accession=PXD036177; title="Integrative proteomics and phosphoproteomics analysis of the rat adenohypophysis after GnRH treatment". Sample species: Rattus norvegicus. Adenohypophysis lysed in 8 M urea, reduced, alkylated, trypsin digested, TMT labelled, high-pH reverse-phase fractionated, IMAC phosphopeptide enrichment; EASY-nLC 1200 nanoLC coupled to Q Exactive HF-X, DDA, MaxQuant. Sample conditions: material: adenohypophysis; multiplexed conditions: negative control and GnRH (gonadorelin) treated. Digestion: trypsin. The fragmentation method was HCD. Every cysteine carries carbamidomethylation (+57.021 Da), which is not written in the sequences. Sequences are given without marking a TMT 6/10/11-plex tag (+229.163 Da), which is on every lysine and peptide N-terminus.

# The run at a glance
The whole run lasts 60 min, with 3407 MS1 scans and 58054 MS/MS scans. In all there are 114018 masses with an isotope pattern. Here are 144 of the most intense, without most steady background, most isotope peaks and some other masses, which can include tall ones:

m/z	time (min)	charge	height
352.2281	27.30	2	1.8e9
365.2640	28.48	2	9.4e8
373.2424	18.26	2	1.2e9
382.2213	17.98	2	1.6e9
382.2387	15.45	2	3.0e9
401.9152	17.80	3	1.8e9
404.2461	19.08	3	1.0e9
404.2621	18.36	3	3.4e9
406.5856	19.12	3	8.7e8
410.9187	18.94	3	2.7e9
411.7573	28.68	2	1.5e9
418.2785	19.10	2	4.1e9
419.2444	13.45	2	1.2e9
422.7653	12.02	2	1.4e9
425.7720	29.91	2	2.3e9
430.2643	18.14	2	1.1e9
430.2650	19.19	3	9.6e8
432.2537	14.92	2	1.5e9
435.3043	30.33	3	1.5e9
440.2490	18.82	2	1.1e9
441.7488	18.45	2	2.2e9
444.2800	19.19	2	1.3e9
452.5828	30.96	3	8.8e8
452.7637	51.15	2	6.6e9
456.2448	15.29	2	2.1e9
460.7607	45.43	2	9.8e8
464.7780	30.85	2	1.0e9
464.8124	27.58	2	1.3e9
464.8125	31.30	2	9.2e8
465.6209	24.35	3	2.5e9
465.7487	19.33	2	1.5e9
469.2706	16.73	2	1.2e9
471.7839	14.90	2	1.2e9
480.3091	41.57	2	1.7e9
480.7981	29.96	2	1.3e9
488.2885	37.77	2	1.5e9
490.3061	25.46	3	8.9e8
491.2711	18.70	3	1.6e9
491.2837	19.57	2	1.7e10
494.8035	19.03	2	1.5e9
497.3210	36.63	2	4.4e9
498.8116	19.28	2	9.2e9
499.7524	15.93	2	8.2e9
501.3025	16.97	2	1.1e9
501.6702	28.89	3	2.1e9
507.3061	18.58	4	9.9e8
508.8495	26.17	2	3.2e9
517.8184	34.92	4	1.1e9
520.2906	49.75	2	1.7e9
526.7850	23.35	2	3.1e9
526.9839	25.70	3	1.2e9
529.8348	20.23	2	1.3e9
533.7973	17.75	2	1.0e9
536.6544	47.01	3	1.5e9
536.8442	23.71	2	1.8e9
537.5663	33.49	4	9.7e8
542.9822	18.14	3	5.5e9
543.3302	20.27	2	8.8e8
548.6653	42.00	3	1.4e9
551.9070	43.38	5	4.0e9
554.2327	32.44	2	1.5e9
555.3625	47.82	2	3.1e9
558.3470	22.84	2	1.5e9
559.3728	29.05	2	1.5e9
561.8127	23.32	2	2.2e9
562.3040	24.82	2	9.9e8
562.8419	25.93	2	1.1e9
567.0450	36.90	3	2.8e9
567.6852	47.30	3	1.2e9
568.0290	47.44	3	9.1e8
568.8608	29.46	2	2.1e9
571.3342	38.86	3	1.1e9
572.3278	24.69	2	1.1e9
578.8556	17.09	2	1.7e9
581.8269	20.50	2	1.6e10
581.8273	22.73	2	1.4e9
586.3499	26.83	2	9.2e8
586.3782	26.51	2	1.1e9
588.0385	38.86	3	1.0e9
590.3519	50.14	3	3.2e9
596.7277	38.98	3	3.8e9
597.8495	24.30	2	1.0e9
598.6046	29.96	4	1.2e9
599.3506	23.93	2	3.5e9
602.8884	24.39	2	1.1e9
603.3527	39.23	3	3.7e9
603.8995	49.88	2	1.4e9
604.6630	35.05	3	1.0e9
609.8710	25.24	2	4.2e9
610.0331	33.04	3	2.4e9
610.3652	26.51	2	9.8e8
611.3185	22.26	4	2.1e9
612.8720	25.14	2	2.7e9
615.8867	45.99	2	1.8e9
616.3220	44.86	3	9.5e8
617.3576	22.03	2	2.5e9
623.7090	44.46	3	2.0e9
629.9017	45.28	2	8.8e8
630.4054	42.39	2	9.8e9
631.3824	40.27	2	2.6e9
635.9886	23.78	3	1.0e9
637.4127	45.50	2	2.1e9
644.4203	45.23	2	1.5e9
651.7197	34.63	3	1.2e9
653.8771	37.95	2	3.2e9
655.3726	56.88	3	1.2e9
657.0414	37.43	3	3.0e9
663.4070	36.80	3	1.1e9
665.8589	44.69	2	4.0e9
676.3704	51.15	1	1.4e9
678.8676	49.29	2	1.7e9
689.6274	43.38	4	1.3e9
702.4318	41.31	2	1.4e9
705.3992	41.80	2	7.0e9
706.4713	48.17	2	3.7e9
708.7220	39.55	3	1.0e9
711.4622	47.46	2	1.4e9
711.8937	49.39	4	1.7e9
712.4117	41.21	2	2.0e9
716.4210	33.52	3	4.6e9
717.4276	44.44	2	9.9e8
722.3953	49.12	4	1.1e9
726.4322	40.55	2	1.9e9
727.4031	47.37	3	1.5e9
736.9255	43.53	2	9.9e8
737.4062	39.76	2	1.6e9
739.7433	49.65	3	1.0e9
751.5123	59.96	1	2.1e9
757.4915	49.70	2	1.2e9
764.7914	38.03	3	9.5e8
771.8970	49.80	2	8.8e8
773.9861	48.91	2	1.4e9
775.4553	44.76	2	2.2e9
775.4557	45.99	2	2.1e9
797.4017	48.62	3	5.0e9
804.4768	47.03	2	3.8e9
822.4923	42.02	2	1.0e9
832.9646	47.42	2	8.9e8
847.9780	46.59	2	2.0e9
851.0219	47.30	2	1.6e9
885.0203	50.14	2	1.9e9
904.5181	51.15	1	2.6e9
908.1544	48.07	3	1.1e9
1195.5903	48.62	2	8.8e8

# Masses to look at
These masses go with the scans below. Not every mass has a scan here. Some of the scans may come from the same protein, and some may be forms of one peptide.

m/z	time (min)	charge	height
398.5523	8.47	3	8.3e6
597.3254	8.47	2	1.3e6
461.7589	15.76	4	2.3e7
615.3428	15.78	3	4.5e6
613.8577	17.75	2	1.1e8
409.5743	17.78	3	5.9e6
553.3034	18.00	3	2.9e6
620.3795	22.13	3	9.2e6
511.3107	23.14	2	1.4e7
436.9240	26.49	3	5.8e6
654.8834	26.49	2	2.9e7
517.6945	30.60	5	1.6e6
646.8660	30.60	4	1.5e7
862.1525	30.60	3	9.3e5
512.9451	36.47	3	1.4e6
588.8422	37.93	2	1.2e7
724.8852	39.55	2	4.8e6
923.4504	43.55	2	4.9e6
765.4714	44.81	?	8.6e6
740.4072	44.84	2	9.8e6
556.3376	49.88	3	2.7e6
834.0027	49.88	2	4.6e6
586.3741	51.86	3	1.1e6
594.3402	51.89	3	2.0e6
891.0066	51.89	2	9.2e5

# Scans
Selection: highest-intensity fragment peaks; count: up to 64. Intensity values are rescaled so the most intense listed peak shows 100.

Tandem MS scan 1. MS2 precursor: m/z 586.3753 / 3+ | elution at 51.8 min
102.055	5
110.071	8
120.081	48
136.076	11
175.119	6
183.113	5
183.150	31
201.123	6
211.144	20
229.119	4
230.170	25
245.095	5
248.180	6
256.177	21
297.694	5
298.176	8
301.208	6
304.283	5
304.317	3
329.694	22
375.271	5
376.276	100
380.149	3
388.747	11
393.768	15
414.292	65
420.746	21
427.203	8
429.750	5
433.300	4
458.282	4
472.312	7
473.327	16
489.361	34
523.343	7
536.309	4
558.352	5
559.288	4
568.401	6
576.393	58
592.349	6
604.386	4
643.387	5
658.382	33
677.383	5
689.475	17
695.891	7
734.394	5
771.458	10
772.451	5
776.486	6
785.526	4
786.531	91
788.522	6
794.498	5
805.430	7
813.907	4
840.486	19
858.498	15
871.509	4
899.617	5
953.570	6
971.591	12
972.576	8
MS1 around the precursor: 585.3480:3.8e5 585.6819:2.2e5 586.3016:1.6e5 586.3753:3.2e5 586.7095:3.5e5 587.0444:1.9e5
Ions assigned:
internal-LS-H2O	183.113
internal-IP-CO	183.150
internal-LS	201.123
internal-IP	211.144
tag ion	230.170
internal-PM[+15.9949]	245.095
internal-SLP	298.176
b_1	301.208
y_1	376.276
y_5++	393.768
b_2	414.292
y_2	489.361
y_3	576.393
b_4	658.382
y_4	689.475
b_5	771.458
y_5	786.531
b_6-CH4SO	794.498
b_6-H2O	840.486
b_6	858.498
y_6	899.617
b_7-H2O	953.570
Putative peptide: AIPM[+15.9949]LSLPLSLK 0.99
Source protein: Ankyrin repeat and SOCS box-containing 4 (Asb4, A0ABK0LWN7)

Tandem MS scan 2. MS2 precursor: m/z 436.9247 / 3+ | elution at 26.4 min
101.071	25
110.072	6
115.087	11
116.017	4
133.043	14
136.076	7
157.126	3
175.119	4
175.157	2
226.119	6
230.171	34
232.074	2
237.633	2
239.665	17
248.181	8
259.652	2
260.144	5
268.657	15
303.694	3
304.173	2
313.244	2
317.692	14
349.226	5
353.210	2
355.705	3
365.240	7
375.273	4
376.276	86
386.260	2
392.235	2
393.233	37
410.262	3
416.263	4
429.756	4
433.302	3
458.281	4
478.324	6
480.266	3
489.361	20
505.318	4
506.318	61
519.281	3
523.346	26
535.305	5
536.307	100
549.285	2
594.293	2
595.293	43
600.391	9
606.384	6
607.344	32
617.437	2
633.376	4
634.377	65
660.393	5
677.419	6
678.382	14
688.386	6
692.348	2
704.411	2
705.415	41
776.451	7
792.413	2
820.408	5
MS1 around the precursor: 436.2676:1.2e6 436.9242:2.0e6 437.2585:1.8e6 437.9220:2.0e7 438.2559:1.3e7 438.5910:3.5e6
Ions assigned:
imm Q	101.071
imm Y	136.076
tag ion	230.171
y_4-NH3++	349.226
a_1	365.240
y_1	376.276
b_1	393.233
b_2	480.266
y_2	489.361
b_3	595.293
y_3-NH3	600.391
b_4	692.348
a_5	792.413
b_5	820.408
Putative peptide: YSDPQIK 0.98
Source protein: Dedicator of cytokinesis 7 (Dock7, A0A8I6ACL2)
Probable second peptide in the scan: YIQAACK (3+), giving b_2 506.318, y_2 536.307, y_3 607.344, b_3 634.377, y_4 678.382, b_4 705.415, b_5 776.451

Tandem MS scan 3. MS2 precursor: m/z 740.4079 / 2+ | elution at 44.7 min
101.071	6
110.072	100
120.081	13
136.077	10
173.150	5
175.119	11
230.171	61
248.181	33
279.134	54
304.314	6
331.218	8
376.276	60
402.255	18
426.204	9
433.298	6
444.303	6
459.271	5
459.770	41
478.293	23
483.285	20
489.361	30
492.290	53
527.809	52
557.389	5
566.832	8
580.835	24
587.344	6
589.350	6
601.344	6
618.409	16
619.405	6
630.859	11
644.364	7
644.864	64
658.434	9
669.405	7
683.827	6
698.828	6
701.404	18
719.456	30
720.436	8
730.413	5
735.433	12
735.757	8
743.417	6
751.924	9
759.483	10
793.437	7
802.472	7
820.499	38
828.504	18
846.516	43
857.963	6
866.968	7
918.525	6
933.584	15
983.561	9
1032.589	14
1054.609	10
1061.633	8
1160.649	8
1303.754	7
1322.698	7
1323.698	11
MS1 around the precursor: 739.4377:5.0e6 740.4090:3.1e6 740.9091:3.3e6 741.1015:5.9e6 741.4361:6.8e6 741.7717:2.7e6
Ions assigned:
imm H	110.072
imm F	120.081
imm Y	136.077
tag ion	230.171
y_2	279.134
b_1	331.218
y_3	426.204
b_2	444.303
b_7-H2O++	483.285
b_7++	492.290
b_8++	527.809
b_3	557.389
b_9++	601.344
b_4	658.434
b_5	759.483
b_6-H2O	828.504
b_6	846.516
b_8	1054.609
Putative peptide: TILTTSHAFPY 0.99
Source protein: Dedicator of cytokinesis 7 (Dock7, A0A8I6ACL2)

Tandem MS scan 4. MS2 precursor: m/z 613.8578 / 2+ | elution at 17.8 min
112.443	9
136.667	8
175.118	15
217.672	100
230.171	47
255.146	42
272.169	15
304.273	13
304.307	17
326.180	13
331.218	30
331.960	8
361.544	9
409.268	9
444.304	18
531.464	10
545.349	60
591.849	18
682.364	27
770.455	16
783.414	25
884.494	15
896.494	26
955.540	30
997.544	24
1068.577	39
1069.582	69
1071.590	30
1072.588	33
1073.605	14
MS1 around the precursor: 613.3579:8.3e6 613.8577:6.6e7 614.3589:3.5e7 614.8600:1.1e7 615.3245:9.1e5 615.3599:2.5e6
Ions assigned:
y_1	175.118
tag ion	230.171
y_2-NH3	255.146
y_2	272.169
y_3-NH3	326.180
b_1	331.218
b_2	444.304
b_3	545.349
y_6	682.364
b_5	770.455
y_7	783.414
b_6	884.494
y_8	896.494
b_7	955.540
Putative peptide: TITPQNAPR 0.99
Source protein: Mitochondrial fission regulator (Q7TP73)

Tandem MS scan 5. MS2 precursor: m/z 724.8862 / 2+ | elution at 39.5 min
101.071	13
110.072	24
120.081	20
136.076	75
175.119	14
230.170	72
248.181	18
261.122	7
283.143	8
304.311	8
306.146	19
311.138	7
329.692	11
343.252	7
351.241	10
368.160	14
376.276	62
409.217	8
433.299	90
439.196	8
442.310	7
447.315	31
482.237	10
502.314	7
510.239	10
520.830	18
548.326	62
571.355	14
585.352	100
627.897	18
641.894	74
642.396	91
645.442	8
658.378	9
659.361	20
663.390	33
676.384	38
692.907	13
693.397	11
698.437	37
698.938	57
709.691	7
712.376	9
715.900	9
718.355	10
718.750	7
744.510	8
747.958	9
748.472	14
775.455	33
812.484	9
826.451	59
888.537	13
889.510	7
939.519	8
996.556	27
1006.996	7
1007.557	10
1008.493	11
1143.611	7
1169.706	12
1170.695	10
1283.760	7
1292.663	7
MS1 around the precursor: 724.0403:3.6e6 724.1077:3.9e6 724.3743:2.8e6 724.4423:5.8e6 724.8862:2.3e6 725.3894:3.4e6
Ions assigned: none made
Putative peptide: unknown

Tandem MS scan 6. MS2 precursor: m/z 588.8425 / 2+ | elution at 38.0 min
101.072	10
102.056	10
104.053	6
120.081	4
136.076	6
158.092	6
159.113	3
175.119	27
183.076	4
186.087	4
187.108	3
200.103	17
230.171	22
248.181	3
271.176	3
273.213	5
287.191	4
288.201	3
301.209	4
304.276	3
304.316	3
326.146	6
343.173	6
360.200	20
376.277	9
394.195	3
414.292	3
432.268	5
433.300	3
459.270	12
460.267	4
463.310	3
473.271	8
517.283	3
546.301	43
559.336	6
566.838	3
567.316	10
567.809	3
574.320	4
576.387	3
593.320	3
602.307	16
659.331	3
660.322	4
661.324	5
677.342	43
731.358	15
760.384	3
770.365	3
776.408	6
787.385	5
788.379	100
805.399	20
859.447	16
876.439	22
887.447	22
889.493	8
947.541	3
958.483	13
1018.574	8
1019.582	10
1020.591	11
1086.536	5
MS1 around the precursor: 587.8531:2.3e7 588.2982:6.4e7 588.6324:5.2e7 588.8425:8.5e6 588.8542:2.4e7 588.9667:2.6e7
Ions assigned: none made
Putative peptide: unassigned
Seems to contain ions of: GWEEGVAQMSVGQR (3+), giving y_1 175.119, y_3 360.200, y_4 459.270, b_2 473.271, y_5 546.301, y_6 677.342, b_4 731.358, b_5 788.379, y_7 805.399, y_8 876.439, b_6 887.447, b_7 958.483, b_8 1086.536

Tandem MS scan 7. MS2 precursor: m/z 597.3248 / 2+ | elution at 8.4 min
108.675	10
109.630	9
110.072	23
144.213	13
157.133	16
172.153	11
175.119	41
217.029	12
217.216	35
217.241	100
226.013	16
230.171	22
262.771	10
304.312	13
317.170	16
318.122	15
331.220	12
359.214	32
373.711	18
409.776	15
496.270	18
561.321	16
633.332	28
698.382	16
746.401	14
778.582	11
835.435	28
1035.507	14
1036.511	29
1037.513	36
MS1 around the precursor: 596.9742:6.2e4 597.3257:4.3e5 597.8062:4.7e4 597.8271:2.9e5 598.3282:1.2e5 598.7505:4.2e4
Ions assigned:
imm H	110.072
y_1	175.119
tag ion	230.171
y_2-NH3	318.122
a_1	331.220
b_1	359.214
b_4++	373.711
b_2	496.270
y_4	561.321
b_3	633.332
y_5	698.382
y_6	835.435
Putative peptide: EHHLICR 0.99
Source protein: Ankyrin repeat and SOCS box-containing 4 (Asb4, A0ABK0LWN7)

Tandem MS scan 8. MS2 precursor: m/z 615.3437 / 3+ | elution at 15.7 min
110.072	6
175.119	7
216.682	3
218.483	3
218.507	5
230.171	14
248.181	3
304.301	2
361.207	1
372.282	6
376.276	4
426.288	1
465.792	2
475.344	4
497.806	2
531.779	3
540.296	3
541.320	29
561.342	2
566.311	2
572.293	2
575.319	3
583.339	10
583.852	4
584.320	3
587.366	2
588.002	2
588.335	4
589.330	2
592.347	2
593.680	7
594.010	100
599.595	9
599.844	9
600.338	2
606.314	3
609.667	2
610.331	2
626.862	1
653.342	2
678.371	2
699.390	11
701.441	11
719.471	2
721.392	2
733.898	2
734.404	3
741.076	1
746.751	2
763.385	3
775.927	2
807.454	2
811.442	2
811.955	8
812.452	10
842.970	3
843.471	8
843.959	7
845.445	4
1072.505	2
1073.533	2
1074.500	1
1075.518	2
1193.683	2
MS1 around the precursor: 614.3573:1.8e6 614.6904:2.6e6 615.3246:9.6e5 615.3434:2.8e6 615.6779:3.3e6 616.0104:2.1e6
Ions assigned:
imm H	110.072
tag ion	230.171
y_1	376.276
b_2-CH4SO	426.288
y_2	475.344
y_6++	497.806
y_7++	541.320
b_8++	572.293
y_3-NH3	587.366
precursor-CH4SO+++	594.010
precursor-NH3+++	609.667
b_5-CH4SO	699.390
y_4	701.441
y_11++	734.404
b_5	763.385
Putative peptide: M[+15.9949]IASDSHRPEVK 0.99
Source protein: Mitochondrial fission regulator (Q7TP73)

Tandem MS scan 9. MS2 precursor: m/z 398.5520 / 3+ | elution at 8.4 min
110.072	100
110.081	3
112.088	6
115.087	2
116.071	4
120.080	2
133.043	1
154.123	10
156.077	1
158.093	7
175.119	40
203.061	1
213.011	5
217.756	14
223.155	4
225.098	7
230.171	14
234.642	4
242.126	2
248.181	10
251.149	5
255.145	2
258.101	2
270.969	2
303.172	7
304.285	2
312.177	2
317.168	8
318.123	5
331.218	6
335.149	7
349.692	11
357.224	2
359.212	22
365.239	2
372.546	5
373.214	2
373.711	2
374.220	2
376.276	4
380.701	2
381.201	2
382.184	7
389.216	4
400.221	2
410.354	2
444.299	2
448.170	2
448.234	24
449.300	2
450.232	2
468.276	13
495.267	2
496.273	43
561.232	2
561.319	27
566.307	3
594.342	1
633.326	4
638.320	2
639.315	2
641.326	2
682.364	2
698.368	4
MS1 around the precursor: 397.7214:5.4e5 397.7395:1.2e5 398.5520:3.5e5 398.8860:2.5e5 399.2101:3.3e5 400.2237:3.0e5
The same neutral mass as scan 7, in a different charge state and at about the same time. Shared peaks include scan 7's b_1, b_2, b_3, b_4++, y_1, y_4 and y_5.
Ions assigned:
imm H	110.072
imm R-NH3	112.088
imm C(cam)	133.043
y_1-NH3	158.093
y_1	175.119
internal-HL-CO	223.155
tag ion	230.171
internal-HL	251.149
b_3++	317.168
y_2-NH3	318.123
a_1	331.218
y_2	335.149
y_5++	349.692
b_1	359.212
b_4++	373.711
y_3	448.234
a_2	468.276
b_2	496.273
y_4	561.319
b_3	633.326
y_5	698.368
Putative peptide: EHHLICR 0.99
Source protein: Ankyrin repeat and SOCS box-containing 4 (Asb4, A0ABK0LWN7)

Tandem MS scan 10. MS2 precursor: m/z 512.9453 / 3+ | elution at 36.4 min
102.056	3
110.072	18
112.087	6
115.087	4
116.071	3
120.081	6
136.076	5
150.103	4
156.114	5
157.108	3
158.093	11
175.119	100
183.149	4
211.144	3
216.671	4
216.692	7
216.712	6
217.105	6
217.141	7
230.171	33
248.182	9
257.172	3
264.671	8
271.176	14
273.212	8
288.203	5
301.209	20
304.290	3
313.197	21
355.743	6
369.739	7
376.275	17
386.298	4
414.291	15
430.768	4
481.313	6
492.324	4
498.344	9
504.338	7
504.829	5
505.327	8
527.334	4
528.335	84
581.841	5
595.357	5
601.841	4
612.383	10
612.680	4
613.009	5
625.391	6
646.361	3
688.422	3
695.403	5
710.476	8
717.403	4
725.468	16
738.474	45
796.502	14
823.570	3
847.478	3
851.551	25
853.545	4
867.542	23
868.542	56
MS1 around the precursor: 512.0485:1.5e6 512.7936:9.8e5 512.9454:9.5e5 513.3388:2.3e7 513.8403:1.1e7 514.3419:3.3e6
Ions assigned: none made
Putative peptide: no reliable match

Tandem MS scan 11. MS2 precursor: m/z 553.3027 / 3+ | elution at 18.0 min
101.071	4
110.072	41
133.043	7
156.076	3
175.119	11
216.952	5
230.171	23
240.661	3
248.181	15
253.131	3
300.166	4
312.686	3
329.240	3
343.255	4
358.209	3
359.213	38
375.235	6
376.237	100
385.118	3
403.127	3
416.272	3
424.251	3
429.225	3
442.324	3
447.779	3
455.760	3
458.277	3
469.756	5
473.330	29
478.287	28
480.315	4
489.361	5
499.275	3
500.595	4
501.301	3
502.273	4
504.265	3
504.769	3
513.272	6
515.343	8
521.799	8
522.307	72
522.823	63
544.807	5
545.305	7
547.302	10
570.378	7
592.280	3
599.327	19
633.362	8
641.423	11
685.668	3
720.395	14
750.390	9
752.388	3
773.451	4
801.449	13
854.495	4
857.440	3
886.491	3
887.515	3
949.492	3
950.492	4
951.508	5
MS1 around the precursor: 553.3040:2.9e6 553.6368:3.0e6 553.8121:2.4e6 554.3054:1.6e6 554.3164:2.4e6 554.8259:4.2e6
Ions assigned:
imm Q	101.071
imm H	110.072
imm C(cam)	133.043
tag ion	230.171
b_1	329.240
y_5++	429.225
b_2	442.324
b_6++	469.756
y_2	473.330
b_7-H2O++	504.265
b_7-NH3++	504.769
b_7++	513.272
precursor-H2O+++	547.302
b_3	570.378
y_3	633.362
b_4	641.423
y_4	720.395
a_5	773.451
b_5	801.449
y_5	857.440
Putative peptide: VIQACHSCPK 0.99
Source protein: Ankyrin repeat and SOCS box-containing 4 (Asb4, A0ABK0LWN7)

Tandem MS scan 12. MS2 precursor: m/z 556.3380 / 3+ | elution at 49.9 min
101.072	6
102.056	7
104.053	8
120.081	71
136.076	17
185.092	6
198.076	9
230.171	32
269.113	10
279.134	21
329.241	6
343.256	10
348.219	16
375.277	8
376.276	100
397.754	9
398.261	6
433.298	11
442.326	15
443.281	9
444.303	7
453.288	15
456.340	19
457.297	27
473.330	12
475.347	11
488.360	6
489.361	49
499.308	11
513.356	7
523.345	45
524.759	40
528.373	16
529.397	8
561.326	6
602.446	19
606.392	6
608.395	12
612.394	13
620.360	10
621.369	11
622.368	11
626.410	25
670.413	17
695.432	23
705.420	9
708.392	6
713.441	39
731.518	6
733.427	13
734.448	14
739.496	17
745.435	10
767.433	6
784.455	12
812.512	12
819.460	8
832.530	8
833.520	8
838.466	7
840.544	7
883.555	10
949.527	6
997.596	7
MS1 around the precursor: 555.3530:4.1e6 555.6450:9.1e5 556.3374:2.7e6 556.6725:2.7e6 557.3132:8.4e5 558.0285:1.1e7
Ions assigned:
imm F	120.081
tag ion	230.171
y_1	376.276
b_2	398.261
b_3	499.308
y_2	523.345
b_4	612.394
y_3	670.413
b_5-H2O	695.432
b_5	713.441
y_4-NH3	767.433
y_4	784.455
b_6	812.512
y_5-NH3	838.466
b_7	883.555
b_8	997.596
Putative peptide: PATLTVANFFK 0.99
Source protein: Dedicator of cytokinesis 7 (Dock7, A0A8I6ACL2)

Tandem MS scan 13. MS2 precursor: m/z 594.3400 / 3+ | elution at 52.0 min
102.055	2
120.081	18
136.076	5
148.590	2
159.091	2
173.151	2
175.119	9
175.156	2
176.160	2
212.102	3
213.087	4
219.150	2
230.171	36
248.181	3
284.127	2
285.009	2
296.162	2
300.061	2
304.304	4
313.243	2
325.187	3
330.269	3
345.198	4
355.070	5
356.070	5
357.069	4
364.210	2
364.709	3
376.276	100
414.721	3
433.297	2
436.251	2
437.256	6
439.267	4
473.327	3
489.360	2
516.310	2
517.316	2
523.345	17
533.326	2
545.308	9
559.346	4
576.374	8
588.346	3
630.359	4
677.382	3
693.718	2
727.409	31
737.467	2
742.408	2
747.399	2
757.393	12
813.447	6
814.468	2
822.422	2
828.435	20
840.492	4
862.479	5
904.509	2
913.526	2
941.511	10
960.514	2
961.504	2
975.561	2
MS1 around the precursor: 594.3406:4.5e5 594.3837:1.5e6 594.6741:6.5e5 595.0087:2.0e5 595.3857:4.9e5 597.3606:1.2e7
Ions assigned:
y_1	175.119
tag ion	230.171
internal-LPN	325.187
b_1	345.198
y_6++	364.210
y_4	516.310
a_3	517.316
b_3	545.308
y_5	630.359
y_6	727.409
b_5	757.393
b_6	828.435
y_7	840.492
b_7	941.511
Putative peptide: N[+0.9840]SLPDALLPNLLDR 0.99
Source protein: Dedicator of cytokinesis 7 (Dock7, A0A8I6ACL2)

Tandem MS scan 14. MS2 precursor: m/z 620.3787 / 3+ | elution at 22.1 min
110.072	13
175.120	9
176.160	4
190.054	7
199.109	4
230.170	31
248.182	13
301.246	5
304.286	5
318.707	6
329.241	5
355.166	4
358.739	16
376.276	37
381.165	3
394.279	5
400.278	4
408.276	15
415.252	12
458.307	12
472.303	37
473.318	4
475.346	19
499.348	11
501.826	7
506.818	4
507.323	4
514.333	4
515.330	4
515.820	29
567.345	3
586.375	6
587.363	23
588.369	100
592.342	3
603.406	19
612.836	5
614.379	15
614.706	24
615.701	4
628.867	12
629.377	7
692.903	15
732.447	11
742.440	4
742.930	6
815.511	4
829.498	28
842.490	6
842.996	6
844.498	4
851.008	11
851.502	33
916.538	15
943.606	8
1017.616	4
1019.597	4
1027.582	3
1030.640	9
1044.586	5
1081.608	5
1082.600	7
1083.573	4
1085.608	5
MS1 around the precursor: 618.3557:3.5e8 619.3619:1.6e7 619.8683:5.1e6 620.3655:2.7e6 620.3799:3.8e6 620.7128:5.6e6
Ions assigned:
tag ion	230.170
b_2++	358.739
y_1	376.276
b_3++	408.276
y_5++	415.252
b_4++	472.303
y_2	475.346
b_5-H2O++	506.818
b_5-H2O++ isotope	507.323
b_5++	515.820
y_3-NH3	586.375
y_3	603.406
precursor-H2O+++	614.379
precursor-NH3+++	614.706
b_7++	628.867
b_8++	692.903
y_4	732.447
b_9++	742.440
y_5	829.498
y_6	916.538
b_4	943.606
y_7-NH3	1027.582
b_5	1030.640
y_7	1044.586
Putative peptide: KEVQSPEQVK 0.99
Source protein: Mitochondrial fission regulator (Q7TP73)

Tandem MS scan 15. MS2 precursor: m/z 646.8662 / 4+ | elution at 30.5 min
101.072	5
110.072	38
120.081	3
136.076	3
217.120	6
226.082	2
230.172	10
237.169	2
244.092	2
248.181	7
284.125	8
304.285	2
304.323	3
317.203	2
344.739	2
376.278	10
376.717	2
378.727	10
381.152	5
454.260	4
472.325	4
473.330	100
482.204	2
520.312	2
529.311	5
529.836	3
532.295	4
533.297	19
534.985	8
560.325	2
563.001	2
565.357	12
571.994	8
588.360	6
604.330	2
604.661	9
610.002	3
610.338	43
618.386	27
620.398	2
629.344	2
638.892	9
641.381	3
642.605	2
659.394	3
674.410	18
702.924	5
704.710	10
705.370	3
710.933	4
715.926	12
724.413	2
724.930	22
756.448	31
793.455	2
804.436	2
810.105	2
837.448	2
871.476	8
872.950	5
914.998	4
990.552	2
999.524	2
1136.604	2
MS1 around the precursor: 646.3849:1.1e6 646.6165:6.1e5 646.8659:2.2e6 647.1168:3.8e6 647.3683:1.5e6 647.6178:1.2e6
Ions assigned:
imm Q	101.072
imm H	110.072
imm F	120.081
tag ion	230.172
y_2++	237.169
internal-QD	244.092
internal-DPA	284.125
b_2++	344.739
y_1	376.278
y_5++	378.727
internal-HQD	381.152
y_2	473.330
internal-THQD	482.204
b_10+++	529.311
b_5++	529.836
b_6++	565.357
b_11+++	571.994
y_3	588.360
b_12+++	610.338
b_7++	638.892
y_4-H2O	641.381
precursor-NH3++++	642.605
y_4	659.394
b_8++	674.410
b_15+++	704.710
b_9-H2O++	715.926
b_9++	724.930
y_5	756.448
b_10++	793.455
y_6	871.476
b_12++	914.998
b_14-NH3++	990.552
y_7	999.524
y_8	1136.604
Putative peptide: KTQELAFATHQDPADPK 0.99
Source protein: Dedicator of cytokinesis 7 (Dock7, A0A8I6ACL2)

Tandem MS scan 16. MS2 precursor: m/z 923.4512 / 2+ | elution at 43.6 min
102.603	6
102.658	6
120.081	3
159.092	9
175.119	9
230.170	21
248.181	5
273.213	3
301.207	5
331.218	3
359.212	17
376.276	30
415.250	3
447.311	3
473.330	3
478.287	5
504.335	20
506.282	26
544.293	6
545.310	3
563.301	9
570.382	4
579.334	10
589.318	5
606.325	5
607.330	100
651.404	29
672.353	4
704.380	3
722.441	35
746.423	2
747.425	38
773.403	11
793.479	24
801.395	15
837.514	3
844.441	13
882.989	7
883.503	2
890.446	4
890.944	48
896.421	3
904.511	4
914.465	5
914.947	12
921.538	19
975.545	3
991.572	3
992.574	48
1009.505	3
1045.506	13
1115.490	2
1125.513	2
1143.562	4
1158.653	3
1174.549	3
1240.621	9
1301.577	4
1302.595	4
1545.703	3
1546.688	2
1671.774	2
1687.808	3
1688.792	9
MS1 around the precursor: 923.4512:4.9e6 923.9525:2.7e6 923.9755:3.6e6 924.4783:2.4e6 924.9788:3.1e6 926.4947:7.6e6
Ions assigned:
imm W	159.092
y_1	175.119
tag ion	230.170
a_1	273.213
b_1	301.207
b_2	415.250
b_3	544.293
b_4	672.353
a_5	773.403
b_5	801.395
precursor-NH3++	914.947
y_8	1045.506
b_8	1115.490
y_9	1174.549
b_9	1301.577
y_10	1302.595
y_12	1545.703
b_12	1671.774
Putative peptide: ANEQEPCGWWLAR 0.90
Source protein: FMR1 autosomal homolog 2 (Fxr2, A0A8J8YNR6)

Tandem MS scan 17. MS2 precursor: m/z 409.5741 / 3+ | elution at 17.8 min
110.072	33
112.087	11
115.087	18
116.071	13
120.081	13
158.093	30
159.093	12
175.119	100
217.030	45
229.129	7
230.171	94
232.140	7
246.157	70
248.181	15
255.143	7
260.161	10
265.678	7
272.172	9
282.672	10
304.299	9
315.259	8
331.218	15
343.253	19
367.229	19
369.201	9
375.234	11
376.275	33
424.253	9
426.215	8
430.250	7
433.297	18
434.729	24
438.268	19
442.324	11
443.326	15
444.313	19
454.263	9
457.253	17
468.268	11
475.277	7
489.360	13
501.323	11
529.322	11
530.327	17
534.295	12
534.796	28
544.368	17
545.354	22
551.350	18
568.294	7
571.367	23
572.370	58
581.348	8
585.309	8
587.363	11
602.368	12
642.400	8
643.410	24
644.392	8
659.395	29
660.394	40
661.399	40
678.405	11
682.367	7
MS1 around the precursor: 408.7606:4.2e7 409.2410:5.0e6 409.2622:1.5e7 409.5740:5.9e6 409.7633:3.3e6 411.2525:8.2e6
The same neutral mass as scan 4, in a different charge state and at about the same time. The peaks in common include that scan's b_1, b_3, y_1, y_2 and y_6.
Ions assigned:
imm R-NH3	112.087
y_1-NH3	158.093
y_1	175.119
y_4++	229.129
tag ion	230.171
y_2-NH3	255.143
y_2	272.172
b_1	331.218
y_4	457.253
b_3	545.354
y_5-NH3	568.294
y_5	585.309
b_4	642.400
y_6	682.367
Putative peptide: TITPQNAPR 0.99
Source protein: Mitochondrial fission regulator (Q7TP73)

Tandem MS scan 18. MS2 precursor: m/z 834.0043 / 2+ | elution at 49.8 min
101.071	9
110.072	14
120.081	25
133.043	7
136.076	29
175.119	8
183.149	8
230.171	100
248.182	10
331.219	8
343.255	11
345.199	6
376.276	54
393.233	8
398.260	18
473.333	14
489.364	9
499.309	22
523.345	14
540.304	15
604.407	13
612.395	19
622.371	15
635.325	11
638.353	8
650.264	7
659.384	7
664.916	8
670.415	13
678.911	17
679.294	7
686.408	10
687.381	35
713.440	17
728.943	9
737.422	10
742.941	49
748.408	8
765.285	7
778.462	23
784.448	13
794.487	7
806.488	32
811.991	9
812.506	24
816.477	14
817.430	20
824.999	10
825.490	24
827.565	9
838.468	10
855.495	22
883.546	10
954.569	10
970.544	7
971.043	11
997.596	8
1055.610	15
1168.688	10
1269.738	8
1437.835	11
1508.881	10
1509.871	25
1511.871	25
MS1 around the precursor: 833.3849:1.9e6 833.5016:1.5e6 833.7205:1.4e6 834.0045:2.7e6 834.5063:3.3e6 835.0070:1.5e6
Same neutral mass as scan 12, at another charge and at about the same time. Recurring here: scan 12's b_5, b_6, b_7, b_8, y_1, y_2, y_3 and y_4.
Ions assigned:
imm F	120.081
tag ion	230.171
y_1	376.276
b_2	398.260
b_3	499.309
y_2	523.345
b_4	612.395
y_3	670.415
b_5	713.440
y_4	784.448
b_6-H2O	794.487
b_6	812.506
precursor-H2O++	824.999
precursor-NH3++	825.490
y_5-NH3	838.468
y_5	855.495
b_7	883.546
y_6	954.569
b_8	997.596
y_7	1055.610
y_8	1168.688
y_9	1269.738
Putative peptide: PATLTVANFFK 0.99
Source protein: Dedicator of cytokinesis 7 (Dock7, A0A8I6ACL2)

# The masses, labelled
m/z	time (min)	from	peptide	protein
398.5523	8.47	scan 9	EHHLICR	Asb4
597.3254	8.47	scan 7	EHHLICR	Asb4
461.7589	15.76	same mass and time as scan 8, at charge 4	M[+15.9949]IASDSHRPEVK	Mitochondrial fission regulator (Q7TP73)
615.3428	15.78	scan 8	M[+15.9949]IASDSHRPEVK	Mitochondrial fission regulator (Q7TP73)
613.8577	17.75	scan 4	TITPQNAPR	Mitochondrial fission regulator (Q7TP73)
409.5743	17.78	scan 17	TITPQNAPR	Mitochondrial fission regulator (Q7TP73)
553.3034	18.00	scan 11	VIQACHSCPK	Asb4
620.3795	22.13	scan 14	KEVQSPEQVK	Mitochondrial fission regulator (Q7TP73)
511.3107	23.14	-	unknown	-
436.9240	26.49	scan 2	YSDPQIK	Dock7
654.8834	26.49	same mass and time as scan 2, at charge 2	YSDPQIK	Dock7
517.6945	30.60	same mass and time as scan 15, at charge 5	KTQELAFATHQDPADPK	Dock7
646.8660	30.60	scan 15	KTQELAFATHQDPADPK	Dock7
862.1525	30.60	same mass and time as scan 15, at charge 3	KTQELAFATHQDPADPK	Dock7
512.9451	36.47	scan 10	unknown	-
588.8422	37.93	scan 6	unknown	-
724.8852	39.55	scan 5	unknown	-
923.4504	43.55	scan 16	ANEQEPCGWWLAR	Fxr2
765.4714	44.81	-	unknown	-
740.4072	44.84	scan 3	TILTTSHAFPY	Dock7
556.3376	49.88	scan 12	PATLTVANFFK	Dock7
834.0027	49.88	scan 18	PATLTVANFFK	Dock7
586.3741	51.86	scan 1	AIPM[+15.9949]LSLPLSLK	Asb4
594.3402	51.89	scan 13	N[+0.9840]SLPDALLPNLLDR	Dock7
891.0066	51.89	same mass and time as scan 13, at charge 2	N[+0.9840]SLPDALLPNLLDR	Dock7

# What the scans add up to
- Scans 1, 7, 9 and 11: 3 peptides of Ankyrin repeat and SOCS box-containing 4 (Asb4, A0ABK0LWN7). These scans cover residues 268-274, 365-374 and 441-452 of its 464 residues.
- Scans 2, 3, 12, 13, 15 and 18: 5 peptides of Dedicator of cytokinesis 7 (Dock7, A0A8I6ACL2). These scans cover residues 200-213, 464-474, 1228-1234, 1956-1966 and 1994-2010 of its 2131 residues.
- Scans 4, 8, 14 and 17: 3 peptides of Mitochondrial fission regulator (Q7TP73). These scans cover residues 444-452, 633-642 and 678-689 of its 1645 residues.